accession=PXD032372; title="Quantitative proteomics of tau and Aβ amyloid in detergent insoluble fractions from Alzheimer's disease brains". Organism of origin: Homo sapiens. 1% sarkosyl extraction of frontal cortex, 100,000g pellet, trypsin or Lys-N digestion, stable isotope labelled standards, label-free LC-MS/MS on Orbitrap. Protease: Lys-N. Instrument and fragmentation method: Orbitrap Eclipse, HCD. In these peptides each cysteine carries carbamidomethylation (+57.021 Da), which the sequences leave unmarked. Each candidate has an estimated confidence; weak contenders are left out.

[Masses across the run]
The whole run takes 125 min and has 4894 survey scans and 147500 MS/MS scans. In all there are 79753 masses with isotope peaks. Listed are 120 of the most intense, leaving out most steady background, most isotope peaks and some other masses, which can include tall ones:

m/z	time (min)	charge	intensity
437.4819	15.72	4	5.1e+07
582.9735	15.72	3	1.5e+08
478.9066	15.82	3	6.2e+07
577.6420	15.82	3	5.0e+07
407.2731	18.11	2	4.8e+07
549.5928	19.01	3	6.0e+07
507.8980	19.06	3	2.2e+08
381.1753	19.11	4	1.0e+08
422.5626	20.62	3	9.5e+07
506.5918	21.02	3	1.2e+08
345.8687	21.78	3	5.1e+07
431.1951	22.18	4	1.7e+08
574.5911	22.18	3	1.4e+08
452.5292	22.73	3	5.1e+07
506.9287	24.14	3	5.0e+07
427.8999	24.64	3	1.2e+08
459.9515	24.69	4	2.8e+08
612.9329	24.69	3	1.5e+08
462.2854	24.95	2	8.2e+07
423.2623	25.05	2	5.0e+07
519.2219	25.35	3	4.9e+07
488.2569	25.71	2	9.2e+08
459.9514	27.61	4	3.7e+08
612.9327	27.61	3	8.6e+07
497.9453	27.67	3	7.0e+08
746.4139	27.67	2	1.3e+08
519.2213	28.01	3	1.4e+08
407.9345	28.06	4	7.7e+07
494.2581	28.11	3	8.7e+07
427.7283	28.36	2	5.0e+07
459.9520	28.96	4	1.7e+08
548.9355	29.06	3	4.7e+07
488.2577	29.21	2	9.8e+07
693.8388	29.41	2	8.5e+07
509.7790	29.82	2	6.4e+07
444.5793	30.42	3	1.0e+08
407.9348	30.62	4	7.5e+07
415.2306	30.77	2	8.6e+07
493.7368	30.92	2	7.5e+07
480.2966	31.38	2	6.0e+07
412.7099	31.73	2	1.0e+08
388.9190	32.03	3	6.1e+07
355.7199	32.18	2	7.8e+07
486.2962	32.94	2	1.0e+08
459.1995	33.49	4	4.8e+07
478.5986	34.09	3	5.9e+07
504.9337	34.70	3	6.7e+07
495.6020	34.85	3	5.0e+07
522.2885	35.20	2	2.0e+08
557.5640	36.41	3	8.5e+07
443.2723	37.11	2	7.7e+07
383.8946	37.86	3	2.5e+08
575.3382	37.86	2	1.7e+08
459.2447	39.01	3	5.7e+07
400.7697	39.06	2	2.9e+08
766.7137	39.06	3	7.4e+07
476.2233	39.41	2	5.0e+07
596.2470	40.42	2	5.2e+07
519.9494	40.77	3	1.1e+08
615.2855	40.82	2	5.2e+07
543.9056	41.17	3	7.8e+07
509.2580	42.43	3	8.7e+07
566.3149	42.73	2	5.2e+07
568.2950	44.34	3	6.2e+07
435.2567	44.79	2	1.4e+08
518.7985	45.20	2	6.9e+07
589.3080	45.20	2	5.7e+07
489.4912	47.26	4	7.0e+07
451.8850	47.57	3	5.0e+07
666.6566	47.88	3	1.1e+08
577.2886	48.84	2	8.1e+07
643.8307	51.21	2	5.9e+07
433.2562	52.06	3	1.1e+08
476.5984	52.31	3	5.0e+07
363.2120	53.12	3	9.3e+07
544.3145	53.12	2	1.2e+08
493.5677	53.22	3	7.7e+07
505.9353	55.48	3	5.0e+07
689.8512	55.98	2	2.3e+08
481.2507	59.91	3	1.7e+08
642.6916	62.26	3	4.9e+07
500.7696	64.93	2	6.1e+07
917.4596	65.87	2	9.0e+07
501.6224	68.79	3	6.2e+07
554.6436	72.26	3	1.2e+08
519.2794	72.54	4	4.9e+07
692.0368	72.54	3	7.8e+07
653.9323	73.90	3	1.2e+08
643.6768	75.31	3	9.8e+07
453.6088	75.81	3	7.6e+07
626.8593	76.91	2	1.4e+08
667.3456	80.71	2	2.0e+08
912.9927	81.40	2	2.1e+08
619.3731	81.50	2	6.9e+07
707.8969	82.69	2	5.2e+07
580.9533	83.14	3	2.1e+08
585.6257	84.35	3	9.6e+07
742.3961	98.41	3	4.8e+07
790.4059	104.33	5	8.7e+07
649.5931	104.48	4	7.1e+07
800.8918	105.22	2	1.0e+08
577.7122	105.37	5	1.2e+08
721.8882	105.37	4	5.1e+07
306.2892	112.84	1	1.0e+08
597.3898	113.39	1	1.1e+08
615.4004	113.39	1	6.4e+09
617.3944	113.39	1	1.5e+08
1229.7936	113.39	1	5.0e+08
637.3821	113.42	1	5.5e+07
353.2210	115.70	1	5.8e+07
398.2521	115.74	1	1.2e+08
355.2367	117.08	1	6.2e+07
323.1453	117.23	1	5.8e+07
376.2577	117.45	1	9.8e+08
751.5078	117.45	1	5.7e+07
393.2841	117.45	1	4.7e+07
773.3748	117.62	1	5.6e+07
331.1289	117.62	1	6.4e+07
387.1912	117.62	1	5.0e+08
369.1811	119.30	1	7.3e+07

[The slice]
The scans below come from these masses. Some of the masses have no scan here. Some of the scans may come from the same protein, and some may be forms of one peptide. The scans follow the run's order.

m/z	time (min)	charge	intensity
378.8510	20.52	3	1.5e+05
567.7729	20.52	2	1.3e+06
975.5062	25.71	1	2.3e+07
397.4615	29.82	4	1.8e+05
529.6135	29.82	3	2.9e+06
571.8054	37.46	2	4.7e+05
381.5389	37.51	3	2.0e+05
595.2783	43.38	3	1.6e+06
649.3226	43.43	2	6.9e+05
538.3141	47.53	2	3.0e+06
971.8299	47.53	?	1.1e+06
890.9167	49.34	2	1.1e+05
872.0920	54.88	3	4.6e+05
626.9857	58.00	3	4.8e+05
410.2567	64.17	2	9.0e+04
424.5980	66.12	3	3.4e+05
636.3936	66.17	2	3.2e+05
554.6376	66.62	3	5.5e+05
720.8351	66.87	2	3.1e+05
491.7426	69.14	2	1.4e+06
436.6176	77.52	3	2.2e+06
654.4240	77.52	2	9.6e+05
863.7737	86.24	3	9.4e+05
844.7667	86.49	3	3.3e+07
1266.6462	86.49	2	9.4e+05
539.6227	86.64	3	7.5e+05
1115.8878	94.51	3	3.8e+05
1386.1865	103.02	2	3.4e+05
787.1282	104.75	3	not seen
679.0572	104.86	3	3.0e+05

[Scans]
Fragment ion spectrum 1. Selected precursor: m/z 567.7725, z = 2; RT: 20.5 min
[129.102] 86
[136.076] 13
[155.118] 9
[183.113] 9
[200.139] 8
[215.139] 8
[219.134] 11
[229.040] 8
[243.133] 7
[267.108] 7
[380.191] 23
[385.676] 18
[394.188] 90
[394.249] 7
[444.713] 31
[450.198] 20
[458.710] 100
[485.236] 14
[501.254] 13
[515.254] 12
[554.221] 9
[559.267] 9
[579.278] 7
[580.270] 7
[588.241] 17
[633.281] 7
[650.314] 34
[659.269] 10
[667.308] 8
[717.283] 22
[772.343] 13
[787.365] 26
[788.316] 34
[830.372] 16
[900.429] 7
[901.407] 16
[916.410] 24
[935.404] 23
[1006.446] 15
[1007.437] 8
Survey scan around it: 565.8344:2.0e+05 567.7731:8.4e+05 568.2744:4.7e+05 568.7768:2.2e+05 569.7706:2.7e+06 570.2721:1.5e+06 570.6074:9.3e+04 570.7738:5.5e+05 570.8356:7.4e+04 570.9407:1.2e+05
Peak labels: 219.134 is y2 | 485.236 is y4 | 772.343 is y7 | 935.404 is y8 | 1006.446 is y9 | 200.139 is b2 | 579.278 is b5 | 650.314 is b6 | 787.365 is b7 | 394.188 is b7^2 | 916.410 is b8 | 458.710 is b8^2 | 515.254 is b9^2 | 667.308 is y6-H2O | 183.113 is b2-NH3 | 633.281 is b6-NH3 | 385.676 is b7-NH3^2 | 450.198 is b8-NH3^2 | 559.267 is p-NH3^2 | 215.139 is internal-EI-CO | 243.133 is internal-EI | 267.108 is internal-HE | 380.191 is internal-HEI | 136.076 is imm(Y)
Match: KAYSEAHEIS
Certainty: almost certain, 99%
From: 14-3-3 protein gamma (YWHAG, P61981)

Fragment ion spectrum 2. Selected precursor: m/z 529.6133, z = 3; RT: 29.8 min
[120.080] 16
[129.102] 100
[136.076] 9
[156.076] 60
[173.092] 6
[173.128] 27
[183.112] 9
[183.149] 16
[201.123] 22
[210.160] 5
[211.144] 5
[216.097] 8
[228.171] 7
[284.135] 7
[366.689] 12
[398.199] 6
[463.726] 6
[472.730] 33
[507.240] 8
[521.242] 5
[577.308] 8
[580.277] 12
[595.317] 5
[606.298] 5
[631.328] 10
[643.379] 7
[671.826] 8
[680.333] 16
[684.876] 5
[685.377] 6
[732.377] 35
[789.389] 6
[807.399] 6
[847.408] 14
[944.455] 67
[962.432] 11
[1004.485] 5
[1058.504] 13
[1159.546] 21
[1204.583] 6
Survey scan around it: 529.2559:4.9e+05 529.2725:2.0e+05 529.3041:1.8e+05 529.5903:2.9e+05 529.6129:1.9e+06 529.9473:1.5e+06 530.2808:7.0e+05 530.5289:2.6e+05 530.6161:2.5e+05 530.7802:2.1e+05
Peak labels: 156.076 is y1 | 631.328 is y5 | 732.377 is y6 | 366.689 is y6^2 | 847.408 is y7 | 944.455 is y8 | 472.730 is y8^2 | 1058.504 is y9 | 1159.546 is y10 | 580.277 is y10^2 | 680.333 is y12^2 | 228.171 is b2 | 643.379 is b6 | 463.726 is y8-H2O^2 | 521.242 is y9-NH3^2 | 671.826 is y12-NH3^2 | 210.160 is b2-H2O | 211.144 is b2-NH3 | 173.128 is internal-VT-CO | 183.112 is internal-VT-H2O | 201.123 is internal-VT | 216.097 is internal-TN | 136.076 is imm(Y)
Match: KVTVTNPDTGRYVH
Certainty: almost certain, 99%
From: Contactin-1 (CNTN1, Q12860)

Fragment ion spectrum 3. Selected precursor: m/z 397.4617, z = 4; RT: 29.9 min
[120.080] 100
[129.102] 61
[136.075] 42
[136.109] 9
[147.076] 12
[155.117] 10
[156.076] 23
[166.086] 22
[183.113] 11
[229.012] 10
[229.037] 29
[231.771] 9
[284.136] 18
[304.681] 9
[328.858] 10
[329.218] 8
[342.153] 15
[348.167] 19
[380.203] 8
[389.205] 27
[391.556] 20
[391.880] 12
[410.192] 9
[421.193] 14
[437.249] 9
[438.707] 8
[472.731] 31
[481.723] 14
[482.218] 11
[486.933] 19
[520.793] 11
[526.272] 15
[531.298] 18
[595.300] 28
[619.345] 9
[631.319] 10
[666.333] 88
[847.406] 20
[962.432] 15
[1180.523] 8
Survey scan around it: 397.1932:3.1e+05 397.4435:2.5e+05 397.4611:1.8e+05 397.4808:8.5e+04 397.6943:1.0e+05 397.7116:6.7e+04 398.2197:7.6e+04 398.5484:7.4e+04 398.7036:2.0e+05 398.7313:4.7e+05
Same neutral mass as scan 2, in a different charge state and at about the same time. The peaks in common include scan 2's y1, y5, y7 and y8^2.
Peak labels: 156.076 is y1 | 631.319 is y5 | 847.406 is y7 | 472.731 is y8^2 | 329.218 is b3 | 136.075 is imm(Y)
Match: KVTVTNPDTGRYVH
Certainty: highly likely, 90%
From: Contactin-1 (CNTN1, Q12860)

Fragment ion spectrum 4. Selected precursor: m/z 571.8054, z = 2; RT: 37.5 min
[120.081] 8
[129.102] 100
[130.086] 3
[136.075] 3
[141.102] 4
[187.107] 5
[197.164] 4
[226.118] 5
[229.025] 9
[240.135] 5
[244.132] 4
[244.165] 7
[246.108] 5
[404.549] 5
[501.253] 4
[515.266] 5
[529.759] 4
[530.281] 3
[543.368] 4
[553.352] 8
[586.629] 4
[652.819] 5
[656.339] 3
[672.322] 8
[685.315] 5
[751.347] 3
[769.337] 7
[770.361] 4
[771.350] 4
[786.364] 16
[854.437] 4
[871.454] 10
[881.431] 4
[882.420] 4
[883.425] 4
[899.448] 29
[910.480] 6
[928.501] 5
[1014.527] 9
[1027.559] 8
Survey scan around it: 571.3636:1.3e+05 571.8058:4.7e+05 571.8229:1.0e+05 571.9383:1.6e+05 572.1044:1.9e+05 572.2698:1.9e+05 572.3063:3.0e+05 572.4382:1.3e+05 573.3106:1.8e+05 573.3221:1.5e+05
Peak labels: 244.165 is y2 | 1014.527 is y9 | 244.132 is b2 | 672.322 is b6 | 786.364 is b7 | 899.448 is b8 | 1027.559 is b9 | 226.118 is b2-H2O | 769.337 is b7-NH3 | 881.431 is b8-H2O | 882.420 is b8-NH3 | 871.454 is a8 | 883.425 is b8-NH3 isotope
Match: KN(+0.98)GELENIKP
Certainty: highly likely, 95%
From: Platelet-activating factor acetylhydrolase IB subunit alpha2 (PAFAH1B2, P68402)

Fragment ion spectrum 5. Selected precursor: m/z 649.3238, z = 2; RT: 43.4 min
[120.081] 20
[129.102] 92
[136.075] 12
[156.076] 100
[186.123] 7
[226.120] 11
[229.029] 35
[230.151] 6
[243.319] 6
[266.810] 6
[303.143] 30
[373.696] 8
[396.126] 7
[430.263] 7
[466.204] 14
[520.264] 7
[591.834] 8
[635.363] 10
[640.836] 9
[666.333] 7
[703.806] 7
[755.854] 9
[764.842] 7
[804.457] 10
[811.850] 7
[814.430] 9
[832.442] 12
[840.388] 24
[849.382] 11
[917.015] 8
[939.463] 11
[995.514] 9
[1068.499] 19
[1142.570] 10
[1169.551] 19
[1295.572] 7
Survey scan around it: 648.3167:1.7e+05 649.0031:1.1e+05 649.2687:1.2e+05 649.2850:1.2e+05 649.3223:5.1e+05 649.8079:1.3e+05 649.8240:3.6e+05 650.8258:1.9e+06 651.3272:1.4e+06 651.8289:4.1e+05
Peak labels: 156.076 is y1 | 303.143 is y2 | 466.204 is y3 | 666.333 is y5 | 840.388 is y7 | 939.463 is y8 | 1068.499 is y9 | 1169.551 is y10 | 230.151 is b2 | 832.442 is b8 | 995.514 is b9 | 1142.570 is b10 | 814.430 is b8-H2O | 120.081 is imm(F) | 136.075 is imm(Y)
Match: KTEVSSSIYFH
Certainty: almost certain, 99%
From: G-protein coupled receptor 37-like 1 (GPR37L1, O60883)

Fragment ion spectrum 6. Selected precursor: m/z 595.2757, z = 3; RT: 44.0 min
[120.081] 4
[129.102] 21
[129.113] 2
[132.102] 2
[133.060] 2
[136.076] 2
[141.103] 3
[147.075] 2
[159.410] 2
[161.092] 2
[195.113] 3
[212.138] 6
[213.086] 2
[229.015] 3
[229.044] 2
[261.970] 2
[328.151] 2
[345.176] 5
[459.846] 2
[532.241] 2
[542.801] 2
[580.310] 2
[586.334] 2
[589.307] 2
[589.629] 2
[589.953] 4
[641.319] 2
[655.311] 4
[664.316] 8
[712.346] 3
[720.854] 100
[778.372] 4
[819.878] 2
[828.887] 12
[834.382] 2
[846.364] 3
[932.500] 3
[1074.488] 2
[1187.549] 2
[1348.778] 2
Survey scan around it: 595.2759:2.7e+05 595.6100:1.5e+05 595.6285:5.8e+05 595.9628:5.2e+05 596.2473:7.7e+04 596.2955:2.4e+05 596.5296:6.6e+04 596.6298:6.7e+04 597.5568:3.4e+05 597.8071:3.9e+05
Peak labels: no ion series assigned
Match: no reliable match

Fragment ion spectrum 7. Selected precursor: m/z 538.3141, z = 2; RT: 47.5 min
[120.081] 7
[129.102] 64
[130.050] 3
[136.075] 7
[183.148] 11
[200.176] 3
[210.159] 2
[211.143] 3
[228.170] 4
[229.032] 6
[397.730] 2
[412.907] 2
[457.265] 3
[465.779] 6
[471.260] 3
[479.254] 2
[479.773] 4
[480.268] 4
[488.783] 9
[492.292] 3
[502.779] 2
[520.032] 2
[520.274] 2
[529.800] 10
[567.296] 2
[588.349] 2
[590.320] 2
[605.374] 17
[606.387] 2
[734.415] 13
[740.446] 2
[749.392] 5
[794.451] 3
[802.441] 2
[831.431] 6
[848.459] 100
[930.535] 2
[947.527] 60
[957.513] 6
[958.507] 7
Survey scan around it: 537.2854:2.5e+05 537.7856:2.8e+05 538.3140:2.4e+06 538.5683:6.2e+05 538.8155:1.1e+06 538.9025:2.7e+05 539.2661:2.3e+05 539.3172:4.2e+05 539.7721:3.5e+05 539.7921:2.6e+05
Peak labels: 492.292 is y4 | 605.374 is y5 | 734.415 is y6 | 848.459 is y7 | 947.527 is y8 | 228.170 is b2 | 471.260 is b4 | 740.446 is b6 | 479.773 is b8^2 | 588.349 is y5-NH3 | 831.431 is y7-NH3 | 210.159 is b2-H2O | 211.143 is b2-NH3 | 794.451 is b7-NH3 | 397.730 is b7-NH3^2 | 200.176 is a2 | 529.800 is p-NH3^2 | 120.081 is imm(F)
Match: KVNELRAFV
Certainty: almost certain, 99%
From: Hsc70-interacting protein (ST13, P50502) (or a close relative)

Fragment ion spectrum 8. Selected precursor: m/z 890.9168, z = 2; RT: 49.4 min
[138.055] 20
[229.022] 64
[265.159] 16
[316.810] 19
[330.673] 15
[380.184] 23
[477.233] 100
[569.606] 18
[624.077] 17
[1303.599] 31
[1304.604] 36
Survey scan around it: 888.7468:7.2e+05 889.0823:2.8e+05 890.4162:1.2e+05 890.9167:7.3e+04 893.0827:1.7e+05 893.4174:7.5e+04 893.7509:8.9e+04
Peak labels: 380.184 is y3 | 477.233 is y4 | 1303.599 is b12 | 1304.604 is b12 isotope
Match: KVATLNSEEESDPPTY as its M+1 isotope
Certainty: about even, 60%
From: Vigilin (HDLBP, Q00341), if the peptide is right

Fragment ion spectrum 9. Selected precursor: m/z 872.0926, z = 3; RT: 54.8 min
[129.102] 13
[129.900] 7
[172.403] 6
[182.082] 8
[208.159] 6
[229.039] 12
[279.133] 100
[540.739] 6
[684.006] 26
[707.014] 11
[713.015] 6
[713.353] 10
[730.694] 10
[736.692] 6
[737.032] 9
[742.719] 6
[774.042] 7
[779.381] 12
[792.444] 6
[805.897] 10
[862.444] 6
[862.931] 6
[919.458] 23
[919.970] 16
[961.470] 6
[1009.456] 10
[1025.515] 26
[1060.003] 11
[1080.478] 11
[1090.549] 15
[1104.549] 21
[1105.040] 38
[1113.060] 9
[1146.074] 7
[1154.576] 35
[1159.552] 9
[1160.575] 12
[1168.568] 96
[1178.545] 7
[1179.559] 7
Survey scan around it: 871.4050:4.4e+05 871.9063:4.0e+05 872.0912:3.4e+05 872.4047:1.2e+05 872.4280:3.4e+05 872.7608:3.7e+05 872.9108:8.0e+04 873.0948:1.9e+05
Peak labels: 182.082 is y1 | 279.133 is y2 | 805.897 is b14^2 | 862.444 is b15^2 | 919.458 is b16^2 | 1025.515 is b18^2 | 1104.549 is b20^2 | 1168.568 is b21^2 | 1060.003 is b19-H2O^2 | 1159.552 is b21-H2O^2
Match: KPNAAIRDCDRAIEINPDSAQPY
Certainty: highly likely, 90%
From: Hsc70-interacting protein (ST13, P50502) (or a close relative)

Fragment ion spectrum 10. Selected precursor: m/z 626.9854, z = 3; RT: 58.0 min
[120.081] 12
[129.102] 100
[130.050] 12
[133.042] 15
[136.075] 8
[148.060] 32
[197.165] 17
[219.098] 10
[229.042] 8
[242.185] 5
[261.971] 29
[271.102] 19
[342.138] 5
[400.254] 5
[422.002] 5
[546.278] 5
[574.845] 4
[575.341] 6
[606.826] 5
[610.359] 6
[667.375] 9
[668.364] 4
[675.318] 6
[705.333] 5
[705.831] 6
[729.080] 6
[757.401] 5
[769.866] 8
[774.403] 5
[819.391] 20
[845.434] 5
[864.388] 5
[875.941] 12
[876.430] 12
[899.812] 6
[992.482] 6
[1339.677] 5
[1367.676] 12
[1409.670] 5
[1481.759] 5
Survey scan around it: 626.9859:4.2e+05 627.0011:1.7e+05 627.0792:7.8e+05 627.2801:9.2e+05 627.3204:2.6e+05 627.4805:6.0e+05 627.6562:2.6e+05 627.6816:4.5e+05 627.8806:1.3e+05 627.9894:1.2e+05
Peak labels: 271.102 is y2 | 342.138 is y3 | 1409.670 is y11 | 705.333 is y11^2 | 769.866 is y12^2 | 819.391 is y13^2 | 875.941 is y14^2 | 242.185 is b2 | 136.075 is imm(Y) | 705.831 is y11^2 isotope
Match: KIVESYQIRYWAAHD
Certainty: highly likely, 90%
From: Contactin-1 (CNTN1, Q12860)

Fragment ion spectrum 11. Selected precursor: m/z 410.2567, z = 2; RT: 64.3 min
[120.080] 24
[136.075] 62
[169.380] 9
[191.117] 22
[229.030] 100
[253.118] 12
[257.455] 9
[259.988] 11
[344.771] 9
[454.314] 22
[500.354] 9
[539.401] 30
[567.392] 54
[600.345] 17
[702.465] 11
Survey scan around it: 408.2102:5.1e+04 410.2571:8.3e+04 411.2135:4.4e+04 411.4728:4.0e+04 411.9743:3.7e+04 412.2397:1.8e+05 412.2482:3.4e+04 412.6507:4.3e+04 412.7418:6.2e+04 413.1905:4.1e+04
Peak labels: 253.118 is y2 | 454.314 is b4 | 567.392 is b5 | 539.401 is a5 | 136.075 is imm(Y)
Match: RLAILYA
Certainty: about even, 55%
From: Hsc70-interacting protein (ST13, P50502) (or a close relative), if the peptide is right

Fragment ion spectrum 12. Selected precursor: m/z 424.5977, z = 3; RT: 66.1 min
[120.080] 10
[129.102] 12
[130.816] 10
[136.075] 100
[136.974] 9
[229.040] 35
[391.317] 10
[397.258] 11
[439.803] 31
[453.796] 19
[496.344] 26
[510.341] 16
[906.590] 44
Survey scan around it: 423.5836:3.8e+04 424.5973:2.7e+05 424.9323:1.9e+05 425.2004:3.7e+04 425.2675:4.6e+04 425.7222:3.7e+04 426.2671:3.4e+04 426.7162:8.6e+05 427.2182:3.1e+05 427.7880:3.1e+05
Peak labels: 397.258 is b7^2 | 906.590 is b8 | 453.796 is b8^2 | 510.341 is b9^2 | 136.075 is imm(Y)
Match: KLNPRLAILYA
Certainty: highly likely, 90%
From: Hsc70-interacting protein (ST13, P50502) (or a close relative)

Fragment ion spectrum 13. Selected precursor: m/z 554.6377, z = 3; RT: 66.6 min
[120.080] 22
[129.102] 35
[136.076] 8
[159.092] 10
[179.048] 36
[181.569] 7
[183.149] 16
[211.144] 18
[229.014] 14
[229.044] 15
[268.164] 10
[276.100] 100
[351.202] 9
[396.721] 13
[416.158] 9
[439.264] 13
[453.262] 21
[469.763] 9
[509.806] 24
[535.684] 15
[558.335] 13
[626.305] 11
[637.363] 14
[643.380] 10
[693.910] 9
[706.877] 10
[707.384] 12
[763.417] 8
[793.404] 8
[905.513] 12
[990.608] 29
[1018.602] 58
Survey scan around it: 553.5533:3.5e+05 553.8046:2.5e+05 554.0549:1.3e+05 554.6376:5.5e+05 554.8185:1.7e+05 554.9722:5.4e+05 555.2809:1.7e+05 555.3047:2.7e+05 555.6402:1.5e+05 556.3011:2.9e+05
Peak labels: 179.048 is y1 | 276.100 is y2 | 396.721 is b7^2 | 905.513 is b8 | 453.262 is b8^2 | 1018.602 is b9 | 509.806 is b9^2 | 558.335 is b10^2 | 643.380 is b12^2 | 693.910 is b13^2 | 416.158 is y4-H2O | 626.305 is y6-H2O | 990.608 is a9 | 183.149 is internal-PL-CO | 211.144 is internal-PL | 268.164 is internal-PLG
Match: KPRESPPLLPLGTPC
Certainty: almost certain, 99%
From: G-protein coupled receptor 37-like 1 (GPR37L1, O60883)

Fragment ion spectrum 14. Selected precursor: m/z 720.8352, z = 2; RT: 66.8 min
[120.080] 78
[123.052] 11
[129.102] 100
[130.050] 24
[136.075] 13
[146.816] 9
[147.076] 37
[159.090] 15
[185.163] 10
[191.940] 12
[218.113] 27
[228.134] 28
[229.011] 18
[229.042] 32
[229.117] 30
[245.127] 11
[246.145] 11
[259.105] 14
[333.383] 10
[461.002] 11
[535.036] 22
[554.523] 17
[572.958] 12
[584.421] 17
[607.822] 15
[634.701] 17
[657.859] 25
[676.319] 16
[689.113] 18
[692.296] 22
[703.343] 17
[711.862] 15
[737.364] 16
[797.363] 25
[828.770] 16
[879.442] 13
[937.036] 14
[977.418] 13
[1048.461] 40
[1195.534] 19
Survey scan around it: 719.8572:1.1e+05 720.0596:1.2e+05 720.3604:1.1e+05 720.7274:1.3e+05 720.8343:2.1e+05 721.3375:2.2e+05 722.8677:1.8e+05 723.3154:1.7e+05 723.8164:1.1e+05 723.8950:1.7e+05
Peak labels: 246.145 is y2 | 692.296 is b6 | 977.418 is b9 | 1048.461 is b10 | 1195.534 is b11 | 228.134 is y2-H2O | 229.117 is y2-NH3 | 120.080 is imm(F)
Match: KDETMSPSTAFQV
Certainty: highly likely, 90%
From: Contactin-1 (CNTN1, Q12860)

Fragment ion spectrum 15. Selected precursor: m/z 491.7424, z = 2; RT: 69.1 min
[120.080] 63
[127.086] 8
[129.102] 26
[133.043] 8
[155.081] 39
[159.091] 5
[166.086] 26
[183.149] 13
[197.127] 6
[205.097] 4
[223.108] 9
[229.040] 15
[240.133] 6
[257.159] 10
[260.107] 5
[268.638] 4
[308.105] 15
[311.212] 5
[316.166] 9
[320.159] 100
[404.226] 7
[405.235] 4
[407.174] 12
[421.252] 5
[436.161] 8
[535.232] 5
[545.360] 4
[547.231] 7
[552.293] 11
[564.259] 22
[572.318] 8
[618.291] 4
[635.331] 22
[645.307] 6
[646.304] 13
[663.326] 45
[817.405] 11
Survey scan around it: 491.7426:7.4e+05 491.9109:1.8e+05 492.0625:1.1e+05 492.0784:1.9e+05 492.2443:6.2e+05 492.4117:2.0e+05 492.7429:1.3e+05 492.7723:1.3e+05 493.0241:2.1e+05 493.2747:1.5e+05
Peak labels: 166.086 is y1 | 223.108 is y2 | 320.159 is y3 | 257.159 is b2 | 404.226 is b3 | 564.259 is b4 | 663.326 is b5 | 817.405 is b7 | 205.097 is y2-H2O | 240.133 is b2-NH3 | 547.231 is b4-NH3 | 645.307 is b5-H2O | 646.304 is b5-NH3 | 635.331 is a5 | 127.086 is internal-PG-CO | 155.081 is internal-PG | 197.127 is internal-VP | 260.107 is internal-CV | 308.105 is internal-FC | 407.174 is internal-FCV | 436.161 is internal-QFC | 535.232 is internal-QFCV | 120.080 is imm(F) | 133.043 is imm(C(cam))
Match: KQFCVPGF
Certainty: almost certain, 99%
From: Choline transporter-like protein 2 (SLC44A2, Q8IWA5)

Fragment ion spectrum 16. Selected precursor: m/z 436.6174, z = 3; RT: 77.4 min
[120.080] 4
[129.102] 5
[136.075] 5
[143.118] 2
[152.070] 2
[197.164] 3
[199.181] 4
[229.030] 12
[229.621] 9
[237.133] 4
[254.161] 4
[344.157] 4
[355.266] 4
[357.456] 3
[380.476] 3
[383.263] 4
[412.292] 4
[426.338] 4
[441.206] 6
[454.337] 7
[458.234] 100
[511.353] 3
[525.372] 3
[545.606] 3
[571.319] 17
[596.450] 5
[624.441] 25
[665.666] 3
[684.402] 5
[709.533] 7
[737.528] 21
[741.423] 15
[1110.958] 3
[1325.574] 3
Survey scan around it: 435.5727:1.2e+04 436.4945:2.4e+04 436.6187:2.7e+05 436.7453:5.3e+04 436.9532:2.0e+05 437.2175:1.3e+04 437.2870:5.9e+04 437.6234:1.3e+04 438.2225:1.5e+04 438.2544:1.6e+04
Peak labels: 458.234 is y4 | 229.621 is y4^2 | 571.319 is y5 | 684.402 is y6 | 741.423 is y7 | 355.266 is b3 | 454.337 is b4 | 624.441 is b6 | 737.528 is b7 | 344.157 is y3-NH3 | 441.206 is y4-NH3 | 596.450 is a6 | 709.533 is a7 | 254.161 is internal-PR | 383.263 is internal-IVLG
Match: KIIVLGLLPRGE
Certainty: almost certain, 99%
From: Platelet-activating factor acetylhydrolase IB subunit alpha2 (PAFAH1B2, P68402)

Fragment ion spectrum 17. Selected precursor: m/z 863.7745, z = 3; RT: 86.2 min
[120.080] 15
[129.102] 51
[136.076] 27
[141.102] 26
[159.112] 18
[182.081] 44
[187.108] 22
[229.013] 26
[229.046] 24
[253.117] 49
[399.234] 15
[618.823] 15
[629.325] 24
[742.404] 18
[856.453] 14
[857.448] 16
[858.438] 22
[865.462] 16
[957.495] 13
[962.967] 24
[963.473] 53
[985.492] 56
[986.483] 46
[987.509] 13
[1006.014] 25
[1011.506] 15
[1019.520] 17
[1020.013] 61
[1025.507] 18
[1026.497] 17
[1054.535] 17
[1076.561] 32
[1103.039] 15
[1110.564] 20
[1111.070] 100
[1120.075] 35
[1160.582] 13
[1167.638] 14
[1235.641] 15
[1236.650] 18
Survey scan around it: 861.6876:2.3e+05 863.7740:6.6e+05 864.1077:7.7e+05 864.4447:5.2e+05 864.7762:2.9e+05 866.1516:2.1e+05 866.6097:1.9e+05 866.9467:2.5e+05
Peak labels: no ion series assigned
Match: unassigned

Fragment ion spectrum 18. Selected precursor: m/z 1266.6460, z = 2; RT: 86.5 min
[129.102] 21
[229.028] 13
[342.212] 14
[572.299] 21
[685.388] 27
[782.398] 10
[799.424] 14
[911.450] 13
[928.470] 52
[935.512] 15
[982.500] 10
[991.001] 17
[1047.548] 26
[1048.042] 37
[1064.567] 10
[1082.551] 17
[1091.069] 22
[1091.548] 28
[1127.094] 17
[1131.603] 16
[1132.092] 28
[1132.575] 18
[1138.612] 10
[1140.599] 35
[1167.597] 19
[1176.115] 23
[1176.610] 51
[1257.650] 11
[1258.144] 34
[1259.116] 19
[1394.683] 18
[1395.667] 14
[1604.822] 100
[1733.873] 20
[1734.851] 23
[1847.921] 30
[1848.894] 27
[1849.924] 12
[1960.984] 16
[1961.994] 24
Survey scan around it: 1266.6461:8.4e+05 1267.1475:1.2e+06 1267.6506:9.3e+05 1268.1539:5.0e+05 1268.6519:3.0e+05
Peak labels: 1064.567 is y9 | 1394.683 is y12 | 1604.822 is y14 | 1733.873 is y15 | 1847.921 is y16 | 1960.984 is y17 | 342.212 is b3 | 572.299 is b5 | 685.388 is b6 | 799.424 is b7 | 928.470 is b8 | 1138.612 is b10 | 991.001 is b17^2 | 1047.548 is b18^2 | 1091.069 is b19^2 | 1140.599 is b20^2 | 1176.115 is b21^2 | 1176.610 is y10-NH3 | 782.398 is b7-NH3 | 911.450 is b8-NH3 | 1849.924 is b16-H2O | 982.500 is b17-NH3^2 | 1082.551 is b19-NH3^2 | 1131.603 is b20-H2O^2 | 1132.092 is b20-NH3^2 | 1167.597 is b21-NH3^2 | 1257.650 is p-H2O^2 | 1258.144 is p-NH3^2 | 1048.042 is b18^2 isotope | 1961.994 is y17 isotope
Match: KNVTELNEPLSNEERNLLSVAY
Certainty: almost certain, 99%
From: 14-3-3 protein gamma (YWHAG, P61981)

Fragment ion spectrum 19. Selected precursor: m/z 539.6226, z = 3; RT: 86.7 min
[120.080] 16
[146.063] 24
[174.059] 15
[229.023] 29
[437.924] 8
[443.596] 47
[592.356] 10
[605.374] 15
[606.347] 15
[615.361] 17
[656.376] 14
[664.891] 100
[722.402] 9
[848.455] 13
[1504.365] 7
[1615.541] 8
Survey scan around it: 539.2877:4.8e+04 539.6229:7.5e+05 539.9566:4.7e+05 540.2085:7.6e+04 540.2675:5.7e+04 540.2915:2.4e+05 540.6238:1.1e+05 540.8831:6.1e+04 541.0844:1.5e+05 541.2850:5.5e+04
Peak labels: 605.374 is y5 | 848.455 is y7 | 664.891 is y11^2 | 443.596 is y11^3 | 722.402 is y12^2 | 174.059 is b1 | 656.376 is y11-NH3^2 | 146.063 is a1 | 120.080 is imm(F)
Match: (+42.01)-MDPRKVNELRAFV
Certainty: highly likely, 90%
From: Hsc70-interacting protein (ST13, P50502) (or a close relative)

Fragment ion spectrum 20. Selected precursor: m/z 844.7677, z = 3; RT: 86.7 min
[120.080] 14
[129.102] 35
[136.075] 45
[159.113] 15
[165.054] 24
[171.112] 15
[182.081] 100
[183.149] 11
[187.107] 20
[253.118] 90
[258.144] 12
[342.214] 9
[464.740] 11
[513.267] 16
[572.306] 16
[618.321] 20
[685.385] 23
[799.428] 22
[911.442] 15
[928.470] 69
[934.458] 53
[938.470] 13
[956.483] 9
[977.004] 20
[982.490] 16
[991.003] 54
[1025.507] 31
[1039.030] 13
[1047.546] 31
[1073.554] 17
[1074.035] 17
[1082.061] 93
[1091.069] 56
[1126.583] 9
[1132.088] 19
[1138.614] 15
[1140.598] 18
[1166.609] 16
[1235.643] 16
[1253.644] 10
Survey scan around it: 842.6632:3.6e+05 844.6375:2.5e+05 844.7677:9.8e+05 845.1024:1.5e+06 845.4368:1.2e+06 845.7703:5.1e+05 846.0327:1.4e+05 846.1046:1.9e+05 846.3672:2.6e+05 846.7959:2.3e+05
The same neutral mass as scan 18, in a different charge state and at about the same time. The peaks in common include that scan's b6, b7, b8, b10, b17^2, b18^2, b19^2 and b20^2.
Peak labels: 182.081 is y1 | 253.118 is y2 | 342.214 is b3 | 572.306 is b5 | 685.385 is b6 | 799.428 is b7 | 928.470 is b8 | 464.740 is b8^2 | 1025.507 is b9 | 513.267 is b9^2 | 1138.614 is b10 | 934.458 is b16^2 | 991.003 is b17^2 | 1047.546 is b18^2 | 1091.069 is b19^2 | 1140.598 is b20^2 | 911.442 is b8-NH3 | 982.490 is b17-NH3^2 | 1039.030 is b18-NH3^2 | 1082.061 is b19-H2O^2 | 1132.088 is b20-NH3^2 | 159.113 is internal-SV-CO | 171.112 is internal-VA | 187.107 is internal-SV | 258.144 is internal-SVA | 136.075 is imm(Y)
Match: KNVTELNEPLSNEERNLLSVAY
Certainty: almost certain, 99%
From: 14-3-3 protein gamma (YWHAG, P61981)

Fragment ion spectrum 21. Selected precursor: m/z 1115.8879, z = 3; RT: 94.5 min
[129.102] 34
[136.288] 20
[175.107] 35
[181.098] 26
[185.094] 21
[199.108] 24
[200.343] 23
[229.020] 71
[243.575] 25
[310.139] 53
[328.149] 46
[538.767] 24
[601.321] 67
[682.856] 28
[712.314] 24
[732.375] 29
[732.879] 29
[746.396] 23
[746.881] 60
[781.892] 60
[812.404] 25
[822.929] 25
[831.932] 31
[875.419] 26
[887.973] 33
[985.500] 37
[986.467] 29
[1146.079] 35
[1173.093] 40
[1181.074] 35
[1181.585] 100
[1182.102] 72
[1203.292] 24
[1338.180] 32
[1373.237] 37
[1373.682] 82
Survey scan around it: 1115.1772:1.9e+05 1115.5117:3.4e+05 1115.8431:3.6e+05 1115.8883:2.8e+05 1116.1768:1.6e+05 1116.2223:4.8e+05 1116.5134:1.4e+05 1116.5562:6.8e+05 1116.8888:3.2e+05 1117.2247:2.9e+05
Peak labels: 175.107 is y2 | 601.321 is y6 | 985.500 is y10 | 746.396 is b14^2 | 781.892 is b15^2 | 887.973 is b17^2 | 1181.074 is b23^2 | 822.929 is b16-NH3^2 | 310.139 is internal-PTE-H2O | 328.149 is internal-PTE
Match: KAFNNKGDGPYSLVAVINSAQDAPSEAPTEVGV
Certainty: about even, 60%
From: Contactin-1 (CNTN1, Q12860), if the peptide is right

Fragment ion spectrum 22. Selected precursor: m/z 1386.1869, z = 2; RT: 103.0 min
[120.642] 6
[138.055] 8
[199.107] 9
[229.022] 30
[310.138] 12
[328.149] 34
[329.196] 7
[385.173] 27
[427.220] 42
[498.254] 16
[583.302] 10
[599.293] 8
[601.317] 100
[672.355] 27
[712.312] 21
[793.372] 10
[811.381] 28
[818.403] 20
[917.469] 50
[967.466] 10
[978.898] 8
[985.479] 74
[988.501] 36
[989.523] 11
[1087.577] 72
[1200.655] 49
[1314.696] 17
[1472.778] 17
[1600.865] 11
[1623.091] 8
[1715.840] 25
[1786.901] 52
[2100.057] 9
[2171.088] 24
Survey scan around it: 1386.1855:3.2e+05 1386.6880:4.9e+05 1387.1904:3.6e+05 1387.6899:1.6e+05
Peak labels: 601.317 is y6 | 672.355 is y7 | 985.479 is y10 | 818.403 is b8 | 917.469 is b9 | 988.501 is b10 | 1087.577 is b11 | 1200.655 is b12 | 1314.696 is b13 | 1472.778 is b15 | 1715.840 is b17 | 1786.901 is b18 | 2100.057 is b21 | 2171.088 is b22 | 583.302 is y6-H2O | 967.466 is y10-H2O | 199.107 is internal-PT | 310.138 is internal-PTE-H2O | 328.149 is internal-PTE | 385.173 is internal-APSE | 427.220 is internal-PTEV
Match: KGDGPYSLVAVINSAQDAPSEAPTEVGV
Certainty: highly likely, 90%
From: Contactin-1 (CNTN1, Q12860)

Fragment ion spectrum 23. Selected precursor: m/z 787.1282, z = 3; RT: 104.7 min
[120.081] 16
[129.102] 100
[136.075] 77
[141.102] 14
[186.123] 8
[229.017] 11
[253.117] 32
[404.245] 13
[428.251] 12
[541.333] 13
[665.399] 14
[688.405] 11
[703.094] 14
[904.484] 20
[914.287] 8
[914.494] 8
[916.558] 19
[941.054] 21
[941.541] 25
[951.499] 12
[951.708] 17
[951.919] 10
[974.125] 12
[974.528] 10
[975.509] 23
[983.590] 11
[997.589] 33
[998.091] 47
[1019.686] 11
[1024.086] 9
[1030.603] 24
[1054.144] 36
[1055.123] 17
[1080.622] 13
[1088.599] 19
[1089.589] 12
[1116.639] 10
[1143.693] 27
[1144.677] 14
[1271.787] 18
Relative to scan 12, this peptide measures about 1087.59 Da heavier. Moved by the same mass, divided by the ion's charge: that scan's b7^2 to 941.054 (b17^2 here), b8^2 to 997.589 (b18^2 here), b9^2 to 1054.144 (b19^2 here).
Peak labels: 253.117 is y2 | 916.558 is y8 | 1030.603 is y9 | 1143.693 is y10 | 1271.787 is y11 | 1024.086 is y18^2 | 1080.622 is y19^2 | 428.251 is b4 | 541.333 is b5 | 688.405 is b6 | 904.484 is b8 | 975.509 is b9 | 1088.599 is b10 | 665.399 is b12^2 | 941.054 is b17^2 | 997.589 is b18^2 | 1054.144 is b19^2 | 120.081 is imm(F) | 136.075 is imm(Y) | 998.091 is b18^2 isotope
Match: KAIDLFTDAIKLNPRLAILYA
Certainty: almost certain, 99%
From: Hsc70-interacting protein (ST13, P50502) (or a close relative)

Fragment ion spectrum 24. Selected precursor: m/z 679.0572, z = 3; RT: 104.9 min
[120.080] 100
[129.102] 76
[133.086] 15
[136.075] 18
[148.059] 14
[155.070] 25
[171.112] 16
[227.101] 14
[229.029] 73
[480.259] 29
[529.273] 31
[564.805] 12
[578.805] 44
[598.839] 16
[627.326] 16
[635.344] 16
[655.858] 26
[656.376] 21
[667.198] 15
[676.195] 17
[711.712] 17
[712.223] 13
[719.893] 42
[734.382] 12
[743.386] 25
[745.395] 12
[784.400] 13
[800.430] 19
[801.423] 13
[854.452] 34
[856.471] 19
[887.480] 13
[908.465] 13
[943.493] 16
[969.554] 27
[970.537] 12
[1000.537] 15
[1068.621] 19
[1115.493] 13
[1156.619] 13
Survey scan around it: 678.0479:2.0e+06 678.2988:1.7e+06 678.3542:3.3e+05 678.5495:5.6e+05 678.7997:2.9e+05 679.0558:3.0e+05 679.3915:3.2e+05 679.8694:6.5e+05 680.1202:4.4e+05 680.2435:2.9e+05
Peak labels: 480.259 is y4 | 627.326 is y5 | 854.452 is y8 | 856.471 is b8 | 969.554 is b9 | 1068.621 is b10 | 120.080 is imm(F)
Match: KVLTLEGDLVLGGLFPVHQ
Certainty: highly likely, 90%
From: Metabotropic glutamate receptor 2 (GRM2, Q14416)

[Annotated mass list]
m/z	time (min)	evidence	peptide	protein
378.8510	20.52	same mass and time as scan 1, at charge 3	KAYSEAHEIS	YWHAG
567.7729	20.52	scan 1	KAYSEAHEIS	YWHAG
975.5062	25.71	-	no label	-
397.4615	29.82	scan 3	KVTVTNPDTGRYVH	CNTN1
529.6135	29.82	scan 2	KVTVTNPDTGRYVH	CNTN1
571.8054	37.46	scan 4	KN(+0.98)GELENIKP	PAFAH1B2
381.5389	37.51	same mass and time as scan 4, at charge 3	KN(+0.98)GELENIKP	PAFAH1B2
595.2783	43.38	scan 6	no label	-
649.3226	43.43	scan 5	KTEVSSSIYFH	GPR37L1
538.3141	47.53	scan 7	KVNELRAFV	ST13 (or a close relative)
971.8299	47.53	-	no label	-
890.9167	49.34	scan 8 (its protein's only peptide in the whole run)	KVATLNSEEESDPPTY as its M+1 isotope (uncertain)	HDLBP, if the peptide is right (rests on one peptide)
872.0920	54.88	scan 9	KPNAAIRDCDRAIEINPDSAQPY	ST13 (or a close relative)
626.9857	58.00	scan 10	KIVESYQIRYWAAHD	CNTN1
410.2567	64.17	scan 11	RLAILYA (uncertain)	ST13 (or a close relative), if the peptide is right
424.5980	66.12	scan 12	KLNPRLAILYA	ST13 (or a close relative)
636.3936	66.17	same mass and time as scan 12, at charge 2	KLNPRLAILYA	ST13 (or a close relative)
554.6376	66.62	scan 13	KPRESPPLLPLGTPC	GPR37L1
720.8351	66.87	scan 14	KDETMSPSTAFQV	CNTN1
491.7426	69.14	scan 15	KQFCVPGF	SLC44A2
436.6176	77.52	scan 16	KIIVLGLLPRGE	PAFAH1B2
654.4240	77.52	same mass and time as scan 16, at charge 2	KIIVLGLLPRGE	PAFAH1B2
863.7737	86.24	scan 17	no label	-
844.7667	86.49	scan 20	KNVTELNEPLSNEERNLLSVAY	YWHAG
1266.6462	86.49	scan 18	KNVTELNEPLSNEERNLLSVAY	YWHAG
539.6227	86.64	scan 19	(+42.01)-MDPRKVNELRAFV	ST13 (or a close relative)
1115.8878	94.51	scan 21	KAFNNKGDGPYSLVAVINSAQDAPSEAPTEVGV (uncertain)	CNTN1, if the peptide is right
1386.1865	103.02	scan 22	KGDGPYSLVAVINSAQDAPSEAPTEVGV	CNTN1
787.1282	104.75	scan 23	KAIDLFTDAIKLNPRLAILYA	ST13 (or a close relative)
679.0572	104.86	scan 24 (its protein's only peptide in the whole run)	KVLTLEGDLVLGGLFPVHQ	GRM2 (rests on one peptide)

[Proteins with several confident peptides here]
- Scans 1, 18 and 20: 2 peptides of 14-3-3 protein gamma (YWHAG, P61981). These scans cover residues 28-49 and 152-161 of its 247 residues.
- Scans 2, 3, 10, 14 and 22: 4 peptides of Contactin-1 (CNTN1, Q12860). These scans cover residues 756-782, 790-817 and 835-849 of its 1018 residues. Scan 21 may belong here too.
- Scans 4 and 16: 2 peptides of Platelet-activating factor acetylhydrolase IB subunit alpha2 (PAFAH1B2, P68402). These scans cover residues 86-95 and 133-144 of its 229 residues.
- Scans 5 and 13: 2 peptides of G-protein coupled receptor 37-like 1 (GPR37L1, O60883). These scans cover residues 456-481 of its 481 residues.
- Scans 7, 9, 12, 19 and 23: 5 peptides of Hsc70-interacting protein (ST13, P50502). These scans cover residues 1-13, 132-152 and 163-185 of its 369 residues. Each could also come from a close relative. Scan 11 may belong here too.